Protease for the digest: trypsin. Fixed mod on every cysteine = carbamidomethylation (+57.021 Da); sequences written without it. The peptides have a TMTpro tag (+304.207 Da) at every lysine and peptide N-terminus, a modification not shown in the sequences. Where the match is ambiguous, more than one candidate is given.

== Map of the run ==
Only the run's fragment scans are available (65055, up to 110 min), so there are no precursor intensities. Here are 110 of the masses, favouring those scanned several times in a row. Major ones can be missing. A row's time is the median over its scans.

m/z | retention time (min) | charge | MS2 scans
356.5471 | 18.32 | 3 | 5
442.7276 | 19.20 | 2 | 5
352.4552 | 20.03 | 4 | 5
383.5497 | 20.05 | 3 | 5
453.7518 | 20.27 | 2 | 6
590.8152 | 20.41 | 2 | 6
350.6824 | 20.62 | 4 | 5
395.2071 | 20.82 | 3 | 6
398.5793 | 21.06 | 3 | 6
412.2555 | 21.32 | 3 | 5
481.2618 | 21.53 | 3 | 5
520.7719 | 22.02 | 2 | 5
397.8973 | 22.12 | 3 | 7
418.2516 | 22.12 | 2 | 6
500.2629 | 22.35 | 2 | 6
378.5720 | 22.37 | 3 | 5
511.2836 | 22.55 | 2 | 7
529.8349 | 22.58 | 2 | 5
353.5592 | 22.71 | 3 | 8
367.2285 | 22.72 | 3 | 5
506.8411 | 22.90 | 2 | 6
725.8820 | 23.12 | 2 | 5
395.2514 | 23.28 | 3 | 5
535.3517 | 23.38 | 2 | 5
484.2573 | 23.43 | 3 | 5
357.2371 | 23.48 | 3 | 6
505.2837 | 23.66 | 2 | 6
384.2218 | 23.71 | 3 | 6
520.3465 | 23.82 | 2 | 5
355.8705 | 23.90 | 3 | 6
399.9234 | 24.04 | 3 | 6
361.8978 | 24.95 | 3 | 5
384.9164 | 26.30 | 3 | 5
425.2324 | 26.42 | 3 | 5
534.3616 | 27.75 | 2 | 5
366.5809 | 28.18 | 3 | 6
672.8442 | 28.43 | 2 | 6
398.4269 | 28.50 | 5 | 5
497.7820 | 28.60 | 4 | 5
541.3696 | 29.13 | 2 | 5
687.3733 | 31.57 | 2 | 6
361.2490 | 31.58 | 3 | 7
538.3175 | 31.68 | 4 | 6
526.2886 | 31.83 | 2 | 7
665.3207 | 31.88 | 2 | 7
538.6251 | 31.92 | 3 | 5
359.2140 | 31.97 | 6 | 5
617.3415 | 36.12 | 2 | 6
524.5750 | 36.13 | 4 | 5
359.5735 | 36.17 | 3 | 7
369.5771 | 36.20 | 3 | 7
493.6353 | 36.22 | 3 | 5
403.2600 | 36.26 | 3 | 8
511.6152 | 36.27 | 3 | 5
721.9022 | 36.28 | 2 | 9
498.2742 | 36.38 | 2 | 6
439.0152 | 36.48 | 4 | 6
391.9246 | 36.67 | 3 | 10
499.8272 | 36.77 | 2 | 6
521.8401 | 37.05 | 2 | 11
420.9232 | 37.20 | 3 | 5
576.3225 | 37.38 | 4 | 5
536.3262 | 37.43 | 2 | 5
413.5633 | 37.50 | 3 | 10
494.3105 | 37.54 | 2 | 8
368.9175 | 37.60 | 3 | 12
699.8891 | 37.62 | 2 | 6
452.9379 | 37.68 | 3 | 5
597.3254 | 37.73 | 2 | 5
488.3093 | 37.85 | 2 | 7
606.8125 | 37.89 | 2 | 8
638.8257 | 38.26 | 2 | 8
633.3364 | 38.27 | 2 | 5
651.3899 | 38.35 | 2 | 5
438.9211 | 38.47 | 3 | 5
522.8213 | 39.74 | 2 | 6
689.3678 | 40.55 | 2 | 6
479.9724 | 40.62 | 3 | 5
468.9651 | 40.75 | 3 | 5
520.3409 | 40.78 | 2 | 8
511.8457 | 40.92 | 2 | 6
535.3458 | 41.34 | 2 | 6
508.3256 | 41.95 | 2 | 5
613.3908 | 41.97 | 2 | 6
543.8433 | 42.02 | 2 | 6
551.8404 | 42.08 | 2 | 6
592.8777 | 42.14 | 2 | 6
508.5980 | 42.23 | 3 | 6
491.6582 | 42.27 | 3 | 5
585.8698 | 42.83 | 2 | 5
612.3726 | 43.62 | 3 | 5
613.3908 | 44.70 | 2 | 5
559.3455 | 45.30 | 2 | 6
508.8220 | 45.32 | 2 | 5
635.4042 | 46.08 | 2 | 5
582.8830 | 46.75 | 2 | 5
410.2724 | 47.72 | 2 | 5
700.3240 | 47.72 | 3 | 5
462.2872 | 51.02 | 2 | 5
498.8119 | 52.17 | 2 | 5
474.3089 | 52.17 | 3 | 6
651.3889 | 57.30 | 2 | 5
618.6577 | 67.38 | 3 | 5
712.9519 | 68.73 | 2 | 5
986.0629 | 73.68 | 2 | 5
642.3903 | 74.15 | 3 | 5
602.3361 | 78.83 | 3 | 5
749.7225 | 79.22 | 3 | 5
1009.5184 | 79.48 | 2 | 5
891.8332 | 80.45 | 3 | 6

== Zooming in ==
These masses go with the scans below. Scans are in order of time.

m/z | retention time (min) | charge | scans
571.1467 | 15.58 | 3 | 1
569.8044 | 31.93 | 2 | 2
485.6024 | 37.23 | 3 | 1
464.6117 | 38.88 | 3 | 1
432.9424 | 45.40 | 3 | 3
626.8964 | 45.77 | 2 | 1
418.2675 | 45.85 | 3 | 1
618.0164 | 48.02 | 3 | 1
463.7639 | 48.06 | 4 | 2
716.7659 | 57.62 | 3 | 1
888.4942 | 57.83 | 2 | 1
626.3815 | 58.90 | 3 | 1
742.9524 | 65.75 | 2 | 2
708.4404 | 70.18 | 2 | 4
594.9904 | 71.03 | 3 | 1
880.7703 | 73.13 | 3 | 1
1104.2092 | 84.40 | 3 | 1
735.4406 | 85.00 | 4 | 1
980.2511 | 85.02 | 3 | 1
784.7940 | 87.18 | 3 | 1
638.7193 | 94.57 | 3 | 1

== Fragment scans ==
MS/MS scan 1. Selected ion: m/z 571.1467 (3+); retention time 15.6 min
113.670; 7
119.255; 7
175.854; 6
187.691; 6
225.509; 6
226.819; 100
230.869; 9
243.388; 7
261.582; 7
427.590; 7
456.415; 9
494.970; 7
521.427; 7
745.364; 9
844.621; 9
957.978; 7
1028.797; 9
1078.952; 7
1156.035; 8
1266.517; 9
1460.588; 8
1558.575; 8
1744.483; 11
First choice: no confident match

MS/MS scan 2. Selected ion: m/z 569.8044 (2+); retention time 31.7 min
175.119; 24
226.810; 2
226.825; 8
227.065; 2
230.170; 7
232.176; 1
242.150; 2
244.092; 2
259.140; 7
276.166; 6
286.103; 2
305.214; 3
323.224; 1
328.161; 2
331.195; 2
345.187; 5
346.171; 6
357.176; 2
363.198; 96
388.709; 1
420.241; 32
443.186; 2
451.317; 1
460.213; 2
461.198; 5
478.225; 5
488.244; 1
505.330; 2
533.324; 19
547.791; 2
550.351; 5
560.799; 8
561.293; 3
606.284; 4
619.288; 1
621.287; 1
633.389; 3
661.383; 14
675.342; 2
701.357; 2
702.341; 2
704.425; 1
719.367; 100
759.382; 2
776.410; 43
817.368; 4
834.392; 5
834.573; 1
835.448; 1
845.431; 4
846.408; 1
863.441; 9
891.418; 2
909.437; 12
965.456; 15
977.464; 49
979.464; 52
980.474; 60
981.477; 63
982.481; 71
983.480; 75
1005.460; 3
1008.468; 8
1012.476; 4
First choice: DLQDSTR, 99%
Ions assigned: y1 (175.119); int(LQ) (242.150); int(QD) (244.092); y2-NH3 (259.140); y2 (276.166); whole tag (305.214); y3-H2O (345.187); y3-NH3 (346.171); int(LQD) (357.176); y3 (363.198); b1 (420.241); y4-H2O (460.213); y4-NH3 (461.198); y4 (478.225); a2 (505.330); b2 (533.324); precursor-H2O++ (560.799); precursor-NH3++ (561.293); y5 (606.284); a3 (633.389); b3 (661.383); y6-H2O (701.357); y6-NH3 (702.341); y6 (719.367); b4-NH3 (759.382); b4 (776.410); a5 (835.448); b5-H2O (845.431); b5-NH3 (846.408); b5 (863.441)

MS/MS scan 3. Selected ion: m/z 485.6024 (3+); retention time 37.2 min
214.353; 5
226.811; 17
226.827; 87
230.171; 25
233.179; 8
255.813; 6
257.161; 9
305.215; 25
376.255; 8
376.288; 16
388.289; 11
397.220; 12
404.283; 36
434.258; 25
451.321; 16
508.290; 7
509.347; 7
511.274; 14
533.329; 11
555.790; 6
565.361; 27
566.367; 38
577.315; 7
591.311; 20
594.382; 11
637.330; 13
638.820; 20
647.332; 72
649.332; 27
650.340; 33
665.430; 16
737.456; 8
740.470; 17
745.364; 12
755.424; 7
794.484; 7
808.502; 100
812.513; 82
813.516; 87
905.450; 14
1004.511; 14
First choice: EVEREYAVR, 90%
Ions assigned: y2-NH3 (257.161); whole tag (305.215); y6++ (397.220); b1 (434.258); y4 (508.290); y8++ (511.274); b2 (533.329); b6++ (555.790); b7++ (591.311); y5 (637.330); y7-NH3 (905.450); y8-NH3 (1004.511)

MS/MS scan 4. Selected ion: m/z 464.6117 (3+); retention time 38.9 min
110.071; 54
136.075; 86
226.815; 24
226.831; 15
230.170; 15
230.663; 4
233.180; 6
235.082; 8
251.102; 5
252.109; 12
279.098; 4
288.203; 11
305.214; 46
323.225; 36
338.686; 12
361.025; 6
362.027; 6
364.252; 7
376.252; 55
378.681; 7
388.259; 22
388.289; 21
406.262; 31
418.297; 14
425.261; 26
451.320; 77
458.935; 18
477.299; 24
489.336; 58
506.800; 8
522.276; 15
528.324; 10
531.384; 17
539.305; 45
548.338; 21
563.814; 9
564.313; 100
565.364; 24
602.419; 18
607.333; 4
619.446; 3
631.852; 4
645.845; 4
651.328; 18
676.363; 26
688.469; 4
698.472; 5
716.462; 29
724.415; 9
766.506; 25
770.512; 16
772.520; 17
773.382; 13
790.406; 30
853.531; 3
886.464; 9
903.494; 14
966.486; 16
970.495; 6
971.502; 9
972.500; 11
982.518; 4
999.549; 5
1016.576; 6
First choice: ALLNHNHLR, 99%
Ions assigned: immonium H (110.071); y2 (288.203); whole tag (305.214); y5++ (338.686); b1 (376.252); y3 (425.261); precursor-NH3+++ (458.935); b2 (489.336); y4-NH3 (522.276); y4 (539.305); b3 (602.419); y5 (676.363); a4 (688.469); b4 (716.462); y6-NH3 (773.382); y6 (790.406); y7-NH3 (886.464); y7 (903.494); y8-NH3 (999.549); y8 (1016.576)

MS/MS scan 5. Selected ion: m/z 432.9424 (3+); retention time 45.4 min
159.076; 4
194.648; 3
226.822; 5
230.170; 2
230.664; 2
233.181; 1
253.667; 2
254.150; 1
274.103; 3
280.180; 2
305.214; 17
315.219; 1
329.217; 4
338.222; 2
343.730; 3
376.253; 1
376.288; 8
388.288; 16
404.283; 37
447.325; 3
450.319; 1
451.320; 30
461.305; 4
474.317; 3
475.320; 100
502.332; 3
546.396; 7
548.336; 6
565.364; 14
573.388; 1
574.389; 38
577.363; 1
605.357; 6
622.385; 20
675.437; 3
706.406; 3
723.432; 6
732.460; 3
First choice: VAVTGNK, 99%
Ions assigned: int(TG) (159.076); whole tag (305.214); a1 (376.288); b1 (404.283); a2 (447.325); y1 (451.320); b2 (475.320); a3 (546.396); y2-NH3 (548.336); y2 (565.364); b3 (574.389); y3-NH3 (605.357); y3 (622.385); b4 (675.437); y4-NH3 (706.406); y4 (723.432); b5 (732.460)

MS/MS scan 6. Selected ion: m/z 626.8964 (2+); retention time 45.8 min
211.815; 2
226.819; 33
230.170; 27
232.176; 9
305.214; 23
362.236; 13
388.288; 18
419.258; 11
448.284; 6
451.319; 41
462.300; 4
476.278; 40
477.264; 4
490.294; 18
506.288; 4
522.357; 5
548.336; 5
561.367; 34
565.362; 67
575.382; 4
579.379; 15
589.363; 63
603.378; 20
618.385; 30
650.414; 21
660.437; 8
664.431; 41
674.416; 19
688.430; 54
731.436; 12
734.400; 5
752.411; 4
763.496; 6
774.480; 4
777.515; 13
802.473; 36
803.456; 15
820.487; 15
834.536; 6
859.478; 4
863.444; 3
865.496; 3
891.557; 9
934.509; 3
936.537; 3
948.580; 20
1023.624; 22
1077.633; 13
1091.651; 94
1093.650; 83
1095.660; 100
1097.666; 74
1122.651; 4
First choice: NALAGAK, 99%
Ions assigned: whole tag (305.214); b1 (419.258); y1 (451.319); a2 (462.300); b2 (490.294); y2 (522.357); y3-H2O (561.367); a3 (575.382); y3 (579.379); b3 (603.378); precursor-NH3++ (618.385); y4 (650.414); b4 (674.416); b5 (731.436); y5 (763.496); a6 (774.480); b6 (802.473); y6 (834.536)

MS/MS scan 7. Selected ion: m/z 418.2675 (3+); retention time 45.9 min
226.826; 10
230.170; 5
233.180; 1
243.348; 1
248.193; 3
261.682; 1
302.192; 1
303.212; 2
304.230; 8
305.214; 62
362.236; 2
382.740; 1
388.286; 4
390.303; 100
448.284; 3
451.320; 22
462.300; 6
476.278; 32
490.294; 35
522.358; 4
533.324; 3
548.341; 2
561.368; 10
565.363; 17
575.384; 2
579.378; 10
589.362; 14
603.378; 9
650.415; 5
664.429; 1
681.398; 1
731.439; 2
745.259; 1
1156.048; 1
Same neutral mass as scan 6, in a different charge state and at about the same time. Shared peaks include that scan's b2, b3, b5, y1, y2, y3 and y4.
First choice: NALAGAK, 99%
Ions assigned: y2++ (261.682); whole tag (305.214); y1 (451.320); a2 (462.300); b2 (490.294); y2 (522.358); y3-H2O (561.368); a3 (575.384); y3 (579.378); b3 (603.378); y4 (650.415); b5 (731.439)

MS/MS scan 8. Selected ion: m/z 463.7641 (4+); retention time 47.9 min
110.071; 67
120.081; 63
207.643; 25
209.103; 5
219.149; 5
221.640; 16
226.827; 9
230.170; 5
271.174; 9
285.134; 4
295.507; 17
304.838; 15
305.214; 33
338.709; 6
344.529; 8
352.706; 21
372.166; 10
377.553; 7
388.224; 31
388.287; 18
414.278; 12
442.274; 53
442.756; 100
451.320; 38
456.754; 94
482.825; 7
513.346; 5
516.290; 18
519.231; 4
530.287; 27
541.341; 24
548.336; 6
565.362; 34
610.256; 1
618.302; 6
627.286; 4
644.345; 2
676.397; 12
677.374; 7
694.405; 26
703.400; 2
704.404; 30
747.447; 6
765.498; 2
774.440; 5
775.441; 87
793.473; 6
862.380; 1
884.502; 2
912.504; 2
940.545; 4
First choice: HVYAHFVENK, 99%
Ions assigned: immonium H (110.071); immonium F (120.081); int(AH) (209.103); b1++ (221.640); b2++ (271.174); int(HF) (285.134); b5+++ (304.838); whole tag (305.214); b3++ (352.706); int(YAH) (372.166); b4++ (388.224); a1 (414.278); b1 (442.274); y1 (451.320); b5++ (456.754); a2 (513.346); int(YAHF) (519.231); b6++ (530.287); b2 (541.341); y2-NH3 (548.336); y2 (565.362); b8++ (644.345); y3-H2O (676.397); y3-NH3 (677.374); y3 (694.405); b3 (704.404); a4 (747.447); b4 (775.441); y4 (793.473); a5 (884.502); b5 (912.504); y5 (940.545)

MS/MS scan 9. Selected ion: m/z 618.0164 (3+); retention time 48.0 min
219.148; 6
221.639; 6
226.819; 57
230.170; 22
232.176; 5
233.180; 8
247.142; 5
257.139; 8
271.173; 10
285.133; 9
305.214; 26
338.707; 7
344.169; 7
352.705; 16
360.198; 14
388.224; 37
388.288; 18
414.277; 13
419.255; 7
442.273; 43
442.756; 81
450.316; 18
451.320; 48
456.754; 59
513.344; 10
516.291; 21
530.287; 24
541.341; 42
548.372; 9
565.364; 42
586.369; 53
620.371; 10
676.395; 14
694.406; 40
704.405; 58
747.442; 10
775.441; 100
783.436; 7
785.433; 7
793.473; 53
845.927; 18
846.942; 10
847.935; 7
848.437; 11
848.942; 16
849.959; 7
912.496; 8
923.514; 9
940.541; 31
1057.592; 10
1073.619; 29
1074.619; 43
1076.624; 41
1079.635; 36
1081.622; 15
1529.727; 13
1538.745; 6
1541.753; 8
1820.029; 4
Same neutral mass as scan 8, at another charge and at about the same time. Shared peaks include that scan's b5, b5++, b6++, y1, y2, y3, y4 and y5.
First choice: HVYAHFVENK, 99%
Ions assigned: int(FV-CO) (219.148); b1++ (221.639); int(FV) (247.142); int(HF-CO) (257.139); b2++ (271.173); int(HF) (285.133); whole tag (305.214); b3++ (352.705); b4++ (388.224); a1 (414.277); b1 (442.273); y1 (451.320); b5++ (456.754); a2 (513.344); b6++ (530.287); b2 (541.341); y2 (565.364); y3-H2O (676.395); y3 (694.406); b3 (704.405); a4 (747.442); b4 (775.441); y4 (793.473); b5 (912.496); y5-NH3 (923.514); y5 (940.541)

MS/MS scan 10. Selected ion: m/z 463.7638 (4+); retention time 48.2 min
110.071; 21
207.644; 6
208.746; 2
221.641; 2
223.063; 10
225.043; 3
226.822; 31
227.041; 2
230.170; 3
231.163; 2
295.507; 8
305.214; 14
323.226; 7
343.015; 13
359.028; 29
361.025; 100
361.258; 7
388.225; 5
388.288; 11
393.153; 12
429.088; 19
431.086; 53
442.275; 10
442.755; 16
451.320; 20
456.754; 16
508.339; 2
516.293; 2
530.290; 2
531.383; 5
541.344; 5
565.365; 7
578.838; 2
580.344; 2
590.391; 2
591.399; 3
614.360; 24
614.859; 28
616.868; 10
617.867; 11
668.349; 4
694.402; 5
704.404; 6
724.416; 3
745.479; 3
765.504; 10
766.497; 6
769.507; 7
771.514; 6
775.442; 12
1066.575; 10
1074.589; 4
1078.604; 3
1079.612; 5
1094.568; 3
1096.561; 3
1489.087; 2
Same precursor as scan 8 and at about the same time. Shared peaks include that scan's b3, b4, b4++, b5++, b6++, y1, y2 and y3.
First choice: HVYAHFVENK, 99%
Ions assigned: immonium H (110.071); b1++ (221.641); whole tag (305.214); b4++ (388.225); b1 (442.275); y1 (451.320); b5++ (456.754); b6++ (530.290); b2 (541.344); y2 (565.365); y3 (694.402); b3 (704.404); b4 (775.442)

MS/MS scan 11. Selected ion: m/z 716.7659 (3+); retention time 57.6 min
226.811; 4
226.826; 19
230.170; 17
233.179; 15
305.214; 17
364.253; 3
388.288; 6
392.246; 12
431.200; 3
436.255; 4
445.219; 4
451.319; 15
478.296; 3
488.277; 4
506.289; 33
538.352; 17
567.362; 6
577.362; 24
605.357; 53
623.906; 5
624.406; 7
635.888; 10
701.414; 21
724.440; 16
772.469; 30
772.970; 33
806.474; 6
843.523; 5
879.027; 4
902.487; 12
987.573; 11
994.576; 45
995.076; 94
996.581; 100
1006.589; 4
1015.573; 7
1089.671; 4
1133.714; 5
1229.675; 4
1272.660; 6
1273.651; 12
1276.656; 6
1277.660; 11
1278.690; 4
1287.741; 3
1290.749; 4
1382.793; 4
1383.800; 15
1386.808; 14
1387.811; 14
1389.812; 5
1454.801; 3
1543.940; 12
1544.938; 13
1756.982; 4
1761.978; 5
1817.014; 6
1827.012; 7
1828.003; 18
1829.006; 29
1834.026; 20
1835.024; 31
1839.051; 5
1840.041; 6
First choice: SNVPAELKYSK, 99%
Ions assigned: whole tag (305.214); a1 (364.253); b1 (392.246); y1 (451.319); a2 (478.296); b2-H2O (488.277); b2 (506.289); y2 (538.352); y4++ (567.362); a3 (577.362); b3 (605.357); y5++ (623.906); y3 (701.414); b8++ (724.440); y8++ (772.469); y8++ iso1 (772.970); int(PAELK) (843.523); y10++ (879.027); b6 (902.487); a7 (987.573); int(PAELKY) (1006.589); b7 (1015.573); y4 (1133.714); y8 (1543.940); y8 iso1 (1544.938)

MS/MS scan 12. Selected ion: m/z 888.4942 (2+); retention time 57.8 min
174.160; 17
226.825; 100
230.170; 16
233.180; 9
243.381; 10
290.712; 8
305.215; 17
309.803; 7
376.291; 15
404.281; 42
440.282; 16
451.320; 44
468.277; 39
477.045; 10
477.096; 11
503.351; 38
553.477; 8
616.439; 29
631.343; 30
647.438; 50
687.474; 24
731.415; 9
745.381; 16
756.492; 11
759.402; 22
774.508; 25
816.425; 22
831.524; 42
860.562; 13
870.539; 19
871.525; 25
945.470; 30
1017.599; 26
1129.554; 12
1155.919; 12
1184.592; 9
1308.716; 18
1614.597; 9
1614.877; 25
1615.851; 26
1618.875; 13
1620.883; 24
First choice: YYQGT(+27.99)PSPVK, 90%
Ions assigned: whole tag (305.215); a1 (440.282); y1 (451.320); b1 (468.277); b2 (631.343); y3 (647.438); a3 (731.415); b3 (759.402); b4 (816.425); y5 (831.524); b5 (945.470); y7 (1017.599); b7 (1129.554); y9 (1308.716)

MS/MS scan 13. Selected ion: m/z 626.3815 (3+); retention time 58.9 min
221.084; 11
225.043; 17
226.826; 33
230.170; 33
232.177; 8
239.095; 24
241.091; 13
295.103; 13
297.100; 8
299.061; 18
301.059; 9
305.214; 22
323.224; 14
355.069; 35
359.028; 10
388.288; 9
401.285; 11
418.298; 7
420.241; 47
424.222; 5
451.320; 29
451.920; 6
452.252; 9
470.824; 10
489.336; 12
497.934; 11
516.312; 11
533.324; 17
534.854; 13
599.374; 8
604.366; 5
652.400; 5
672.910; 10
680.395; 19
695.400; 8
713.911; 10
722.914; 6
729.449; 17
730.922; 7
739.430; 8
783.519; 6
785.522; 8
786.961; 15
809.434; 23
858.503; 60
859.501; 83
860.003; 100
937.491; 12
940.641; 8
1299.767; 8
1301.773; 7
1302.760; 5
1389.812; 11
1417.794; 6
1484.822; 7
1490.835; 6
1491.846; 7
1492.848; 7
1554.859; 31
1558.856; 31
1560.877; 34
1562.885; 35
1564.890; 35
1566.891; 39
First choice: DLFEQGKK, 99%
Ions assigned: whole tag (305.214); b1 (420.241); y1 (451.320); y3++ (470.824); b2 (533.324); y4++ (534.854); y5++ (599.374); a3 (652.400); y6++ (672.910); b3 (680.395); b7++ (713.911); y7++ (729.449); b4 (809.434); b5 (937.491); y3 (940.641)

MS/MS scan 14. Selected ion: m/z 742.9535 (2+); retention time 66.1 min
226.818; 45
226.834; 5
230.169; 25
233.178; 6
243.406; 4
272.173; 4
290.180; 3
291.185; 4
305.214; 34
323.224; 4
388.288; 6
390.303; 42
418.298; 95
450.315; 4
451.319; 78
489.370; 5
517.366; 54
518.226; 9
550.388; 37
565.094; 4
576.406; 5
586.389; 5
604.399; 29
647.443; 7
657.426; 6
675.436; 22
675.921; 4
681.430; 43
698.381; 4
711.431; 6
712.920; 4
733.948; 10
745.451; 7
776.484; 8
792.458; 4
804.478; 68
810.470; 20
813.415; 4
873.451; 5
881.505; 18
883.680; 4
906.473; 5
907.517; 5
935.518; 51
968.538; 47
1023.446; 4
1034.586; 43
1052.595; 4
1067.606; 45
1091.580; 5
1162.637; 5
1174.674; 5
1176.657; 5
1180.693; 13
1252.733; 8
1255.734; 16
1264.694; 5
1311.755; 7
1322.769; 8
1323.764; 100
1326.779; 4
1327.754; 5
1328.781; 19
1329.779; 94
First choice: IVSAEMVK, 99%
Ions assigned: whole tag (305.214); a1 (390.303); b1 (418.298); y1 (451.319); a2 (489.370); b2 (517.366); y2 (550.388); a3 (576.406); b3-H2O (586.389); b3 (604.399); a4 (647.443); b4-H2O (657.426); b4 (675.436); y3 (681.430); precursor-H2O++ (733.948); a5 (776.484); y4-H2O (792.458); b5 (804.478); y4 (810.470); y5 (881.505); b6 (935.518); y6 (968.538); b7 (1034.586); y7 (1067.606)

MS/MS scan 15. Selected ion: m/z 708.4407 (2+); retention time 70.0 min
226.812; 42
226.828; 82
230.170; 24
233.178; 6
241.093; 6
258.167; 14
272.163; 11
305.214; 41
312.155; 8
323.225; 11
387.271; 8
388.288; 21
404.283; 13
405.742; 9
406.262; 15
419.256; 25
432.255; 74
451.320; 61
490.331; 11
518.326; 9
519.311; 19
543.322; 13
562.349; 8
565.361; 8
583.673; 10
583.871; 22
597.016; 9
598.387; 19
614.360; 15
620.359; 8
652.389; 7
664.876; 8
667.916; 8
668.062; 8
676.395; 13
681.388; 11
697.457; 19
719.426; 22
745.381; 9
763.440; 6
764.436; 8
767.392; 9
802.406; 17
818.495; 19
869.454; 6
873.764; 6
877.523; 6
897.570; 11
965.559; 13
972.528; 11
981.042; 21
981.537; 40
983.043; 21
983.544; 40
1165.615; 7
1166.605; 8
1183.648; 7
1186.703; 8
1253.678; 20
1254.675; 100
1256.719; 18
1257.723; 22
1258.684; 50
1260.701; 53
First choice: VN(+0.98)TVVFK, 99%
Ions assigned: whole tag (305.214); b1 (404.283); y1 (451.320); b2 (519.311); y2 (598.387); b3 (620.359); y3 (697.457); b4 (719.426); b5 (818.495); y5 (897.570); b6 (965.559)

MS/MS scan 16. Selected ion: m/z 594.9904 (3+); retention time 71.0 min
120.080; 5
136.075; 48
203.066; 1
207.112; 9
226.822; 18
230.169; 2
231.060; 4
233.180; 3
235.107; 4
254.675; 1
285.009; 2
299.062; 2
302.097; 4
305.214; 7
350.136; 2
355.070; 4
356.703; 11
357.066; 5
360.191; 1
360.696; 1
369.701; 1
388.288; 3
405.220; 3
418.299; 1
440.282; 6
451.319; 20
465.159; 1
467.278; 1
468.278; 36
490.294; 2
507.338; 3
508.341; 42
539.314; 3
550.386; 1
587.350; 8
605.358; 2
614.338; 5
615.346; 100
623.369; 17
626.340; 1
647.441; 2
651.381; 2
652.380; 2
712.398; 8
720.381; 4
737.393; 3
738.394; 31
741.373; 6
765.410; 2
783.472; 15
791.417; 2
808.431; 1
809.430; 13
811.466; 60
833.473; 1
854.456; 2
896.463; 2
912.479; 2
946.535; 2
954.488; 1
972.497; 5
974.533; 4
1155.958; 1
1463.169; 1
First choice: YFPVYAN(+0.98)DGK, 99%
Ions assigned: immonium F (120.080); immonium Y (136.075); int(N(+0.98)D-CO) (203.066); int(YA-CO) (207.112); int(N(+0.98)D) (231.060); int(YA) (235.107); y2++ (254.675); int(AN(+0.98)D) (302.097); whole tag (305.214); int(YAN(+0.98)) (350.136); int(PVY) (360.191); y4-H2O++ (360.696); y4++ (369.701); y5++ (405.220); a1 (440.282); y1 (451.319); int(YAN(+0.98)D) (465.159); b1 (468.278); y2 (508.341); a2 (587.350); y3-H2O (605.358); b2 (615.346); y3 (623.369); b3 (712.398); y4-H2O (720.381); y4 (738.394); a4 (783.472); y5-H2O (791.417); y5 (809.430); b4 (811.466); a5 (946.535); y6-H2O (954.488); y6 (972.497); b5 (974.533)

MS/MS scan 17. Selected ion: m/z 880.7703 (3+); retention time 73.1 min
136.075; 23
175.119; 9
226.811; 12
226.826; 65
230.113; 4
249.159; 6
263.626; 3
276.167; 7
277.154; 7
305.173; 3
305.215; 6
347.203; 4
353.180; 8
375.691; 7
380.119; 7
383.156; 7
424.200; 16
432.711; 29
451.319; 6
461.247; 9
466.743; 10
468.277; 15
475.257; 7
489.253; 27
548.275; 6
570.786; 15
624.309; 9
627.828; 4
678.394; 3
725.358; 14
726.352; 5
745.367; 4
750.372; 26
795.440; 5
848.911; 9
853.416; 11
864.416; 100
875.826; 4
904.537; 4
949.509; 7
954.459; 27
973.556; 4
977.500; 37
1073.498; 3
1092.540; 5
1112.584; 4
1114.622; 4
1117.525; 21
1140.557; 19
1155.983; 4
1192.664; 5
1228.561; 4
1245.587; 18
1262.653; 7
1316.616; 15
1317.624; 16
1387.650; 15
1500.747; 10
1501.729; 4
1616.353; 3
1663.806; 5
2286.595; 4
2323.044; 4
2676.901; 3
First choice: YD(-18.01)ANNIYLAAQYTQTYNATR, 85%
Ions assigned: immonium Y (136.075); y1 (175.119); int(TQ) (230.113); int(IY-CO) (249.159); y2 (276.167); int(IY) (277.154); whole tag (305.215); y3 (347.203); y4 (461.247); b1 (468.277); y5 (624.309); y6 (725.358); b4 (750.372); y7 (853.416); b5 (864.416); a6 (949.509); y8 (954.459); b6 (977.500); y9 (1117.525); b7 (1140.557); y10-NH3 (1228.561); y10 (1245.587); y11 (1316.616); y11 iso1 (1317.624); y12 (1387.650); y13 (1500.747); y14 (1663.806)

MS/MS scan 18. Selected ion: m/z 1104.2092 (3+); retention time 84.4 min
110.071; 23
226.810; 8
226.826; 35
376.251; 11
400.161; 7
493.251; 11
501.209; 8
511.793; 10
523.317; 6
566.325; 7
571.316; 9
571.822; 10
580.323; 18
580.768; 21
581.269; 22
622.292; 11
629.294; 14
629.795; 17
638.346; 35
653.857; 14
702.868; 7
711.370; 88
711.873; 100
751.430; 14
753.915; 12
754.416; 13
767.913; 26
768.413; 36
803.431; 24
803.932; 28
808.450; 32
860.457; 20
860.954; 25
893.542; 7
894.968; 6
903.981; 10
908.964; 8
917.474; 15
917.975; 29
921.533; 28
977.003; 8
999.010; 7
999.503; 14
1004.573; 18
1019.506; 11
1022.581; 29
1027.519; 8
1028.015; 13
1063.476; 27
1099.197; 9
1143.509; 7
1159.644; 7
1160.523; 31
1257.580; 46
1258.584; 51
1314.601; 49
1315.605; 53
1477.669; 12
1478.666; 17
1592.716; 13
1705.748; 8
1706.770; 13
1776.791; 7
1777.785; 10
First choice: AFDLGITHFDLANNYGPPPGSAEENFGR, 99%
Ions assigned: immonium H (110.071); b1 (376.251); int(HFD) (400.161); y4 (493.251); int(THFD) (501.209); b2 (523.317); b8-H2O++ (571.316); b8-H2O++ iso1 (571.822); b8++ (580.323); y11++ (580.768); y11++ iso1 (581.269); y5 (622.292); y12++ (629.294); y12++ iso1 (629.795); b3 (638.346); b9++ (653.857); b10++ (711.370); b10++ iso1 (711.873); b4 (751.430); b11++ (767.913); b11++ iso1 (768.413); b12++ (803.431); b12++ iso1 (803.932); b5 (808.450); b13++ (860.457); b13++ iso1 (860.954); a6 (893.542); b14-NH3++ (908.964); b14++ (917.474); b14++ iso1 (917.975); b6 (921.533); b15++ (999.010); b15++ iso1 (999.503); b7-H2O (1004.573); b7 (1022.581); b16++ (1027.519); b16++ iso1 (1028.015); y10 (1063.476); y11-NH3 (1143.509); b8 (1159.644); y11 (1160.523); y12 (1257.580); y12 iso1 (1258.584); y13 (1314.601); y13 iso1 (1315.605); y14 (1477.669); y14 iso1 (1478.666); y16 (1705.748); y17 (1776.791); y17 iso1 (1777.785)

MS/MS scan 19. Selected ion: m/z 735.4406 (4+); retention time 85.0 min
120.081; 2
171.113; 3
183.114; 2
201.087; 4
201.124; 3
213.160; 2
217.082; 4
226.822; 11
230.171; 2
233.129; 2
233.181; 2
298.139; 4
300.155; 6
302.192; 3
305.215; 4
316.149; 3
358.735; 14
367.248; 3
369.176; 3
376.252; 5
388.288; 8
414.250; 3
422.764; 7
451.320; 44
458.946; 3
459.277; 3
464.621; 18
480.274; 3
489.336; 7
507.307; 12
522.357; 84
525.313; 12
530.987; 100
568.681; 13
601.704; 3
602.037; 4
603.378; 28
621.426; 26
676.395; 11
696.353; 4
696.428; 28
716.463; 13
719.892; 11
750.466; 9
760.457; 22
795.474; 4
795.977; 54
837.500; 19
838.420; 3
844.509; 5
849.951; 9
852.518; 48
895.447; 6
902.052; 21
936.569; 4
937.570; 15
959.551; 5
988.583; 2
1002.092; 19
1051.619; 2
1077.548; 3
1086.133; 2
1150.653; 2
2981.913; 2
First choice: ALNLQDKQAIVAEVSEVAK, 99%
Ions assigned: int(VA) (171.113); int(AE) (201.087); int(IV) (213.160); int(SE) (217.082); int(EVS-H2O) (298.139); int(VAE) (300.155); whole tag (305.215); int(EVS) (316.149); b1 (376.252); y1 (451.320); b2 (489.336); y2 (522.357); b3 (603.378); y3 (621.426); int(QDK) (676.395); b7++ (696.428); b4 (716.463); y4 (750.466); b8++ (760.457); b9++ (795.977); y5 (837.500); b10++ (852.518); b11++ (902.052); y6 (936.569); b12++ (937.570); b6 (959.551); b13++ (1002.092); b14++ (1051.619); b15-H2O++ (1086.133); b16-H2O++ (1150.653)

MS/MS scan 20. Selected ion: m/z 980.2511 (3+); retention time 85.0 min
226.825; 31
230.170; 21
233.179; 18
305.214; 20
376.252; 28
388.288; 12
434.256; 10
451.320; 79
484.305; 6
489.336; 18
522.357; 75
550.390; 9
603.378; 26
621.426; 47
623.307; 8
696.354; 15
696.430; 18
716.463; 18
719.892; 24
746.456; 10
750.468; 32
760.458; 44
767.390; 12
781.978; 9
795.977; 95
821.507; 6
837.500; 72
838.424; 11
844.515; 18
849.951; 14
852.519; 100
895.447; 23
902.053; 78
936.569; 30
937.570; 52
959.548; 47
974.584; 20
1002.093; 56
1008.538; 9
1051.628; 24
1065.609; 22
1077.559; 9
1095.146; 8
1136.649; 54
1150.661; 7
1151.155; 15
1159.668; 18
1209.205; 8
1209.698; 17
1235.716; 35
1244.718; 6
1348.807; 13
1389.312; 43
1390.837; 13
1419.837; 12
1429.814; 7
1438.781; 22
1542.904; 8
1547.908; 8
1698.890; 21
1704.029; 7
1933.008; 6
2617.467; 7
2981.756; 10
Same neutral mass as scan 19, at another charge and at about the same time. The peaks in common include scan 19's b13++, b14++, y1, y2, y3, y4, y5 and y6.
First choice: ALNLQDKQAIVAEVSEVAK, 99%
Ions assigned: whole tag (305.214); b1 (376.252); y1 (451.320); b2 (489.336); y2 (522.357); b3 (603.378); y3 (621.426); b7++ (696.430); b4 (716.463); y4 (750.468); b8++ (760.458); b9++ (795.977); y5 (837.500); b5 (844.515); b10++ (852.519); b11++ (902.053); y6 (936.569); b12++ (937.570); b6 (959.548); precursor-NH3+++ (974.584); b13++ (1002.093); b14++ (1051.628); y7 (1065.609); b15++ (1095.146); y8 (1136.649); b16-H2O++ (1150.661); b16-NH3++ (1151.155); b16++ (1159.668); b17++ (1209.205); b17++ iso1 (1209.698); y9 (1235.716); b18++ (1244.718); y10 (1348.807); y11 (1419.837); y12 (1547.908); b10 (1704.029)
Probable second peptide in the scan: EFDAAGISFPYPQMDVNFKR (3+, m/z 980.84): b3 (696.354); b4 (767.390); b5 (838.424); b6 (895.447); b7 (1008.538); y9 (1438.781); y11 (1698.890); y13 (1933.008)

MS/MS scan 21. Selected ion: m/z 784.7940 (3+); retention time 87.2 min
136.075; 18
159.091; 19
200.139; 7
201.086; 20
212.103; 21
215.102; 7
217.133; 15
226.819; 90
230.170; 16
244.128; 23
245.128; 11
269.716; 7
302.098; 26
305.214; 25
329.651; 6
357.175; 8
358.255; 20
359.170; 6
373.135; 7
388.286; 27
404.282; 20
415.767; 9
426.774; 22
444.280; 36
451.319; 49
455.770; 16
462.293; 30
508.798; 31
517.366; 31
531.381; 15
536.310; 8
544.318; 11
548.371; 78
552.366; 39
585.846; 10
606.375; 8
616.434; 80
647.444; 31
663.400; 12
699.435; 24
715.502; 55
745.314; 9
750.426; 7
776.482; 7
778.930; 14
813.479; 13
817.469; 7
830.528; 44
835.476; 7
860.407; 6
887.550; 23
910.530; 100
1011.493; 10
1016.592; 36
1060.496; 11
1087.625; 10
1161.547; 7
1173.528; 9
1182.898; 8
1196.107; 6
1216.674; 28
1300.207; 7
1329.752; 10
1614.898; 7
First choice: VIVVDGEAELLPNFTK, 99%
Ions assigned: int(EA) (201.086); int(PN) (212.103); int(VD) (215.102); int(DGE) (302.098); whole tag (305.214); int(PNF) (359.170); int(DGEA) (373.135); b1 (404.282); y1 (451.319); y5++ (455.770); b2 (517.366); y2 (552.366); b3 (616.434); y3 (699.435); b4 (715.502); y4 (813.479); b5 (830.528); b6 (887.550); y5 (910.530); b7 (1016.592); b8 (1087.625); b9 (1216.674); b10 (1329.752)

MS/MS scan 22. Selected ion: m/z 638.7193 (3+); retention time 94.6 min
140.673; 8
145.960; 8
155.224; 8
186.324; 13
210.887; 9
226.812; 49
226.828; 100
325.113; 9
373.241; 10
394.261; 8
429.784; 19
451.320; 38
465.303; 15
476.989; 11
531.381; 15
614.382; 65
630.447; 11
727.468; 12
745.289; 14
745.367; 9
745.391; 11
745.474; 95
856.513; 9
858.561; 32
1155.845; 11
First choice: LIVDLAEELYK, 99%
Ions assigned: y1 (451.320); b2 (531.381); y2 (614.382); b3 (630.447); y3 (727.468); b4 (745.474); y4 (856.513); b5 (858.561)

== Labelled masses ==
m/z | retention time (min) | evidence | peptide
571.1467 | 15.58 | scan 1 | no label
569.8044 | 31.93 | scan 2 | DLQDSTR
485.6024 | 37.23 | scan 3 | EVEREYAVR
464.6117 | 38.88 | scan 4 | ALLNHNHLR
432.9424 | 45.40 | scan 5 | VAVTGNK
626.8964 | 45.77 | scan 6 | NALAGAK
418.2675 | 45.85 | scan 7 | NALAGAK
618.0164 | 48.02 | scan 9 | HVYAHFVENK
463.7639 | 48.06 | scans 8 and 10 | HVYAHFVENK
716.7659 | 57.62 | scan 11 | SNVPAELKYSK
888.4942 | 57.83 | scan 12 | YYQGT(+27.99)PSPVK
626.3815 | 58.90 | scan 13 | DLFEQGKK
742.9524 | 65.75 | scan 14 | IVSAEMVK
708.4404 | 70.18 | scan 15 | VN(+0.98)TVVFK
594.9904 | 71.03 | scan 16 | YFPVYAN(+0.98)DGK
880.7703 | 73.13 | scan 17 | YD(-18.01)ANNIYLAAQYTQTYNATR
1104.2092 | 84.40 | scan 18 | AFDLGITHFDLANNYGPPPGSAEENFGR
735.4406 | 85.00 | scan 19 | ALNLQDKQAIVAEVSEVAK
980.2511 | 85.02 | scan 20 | ALNLQDKQAIVAEVSEVAK
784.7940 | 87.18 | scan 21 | VIVVDGEAELLPNFTK
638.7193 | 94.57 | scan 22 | LIVDLAEELYK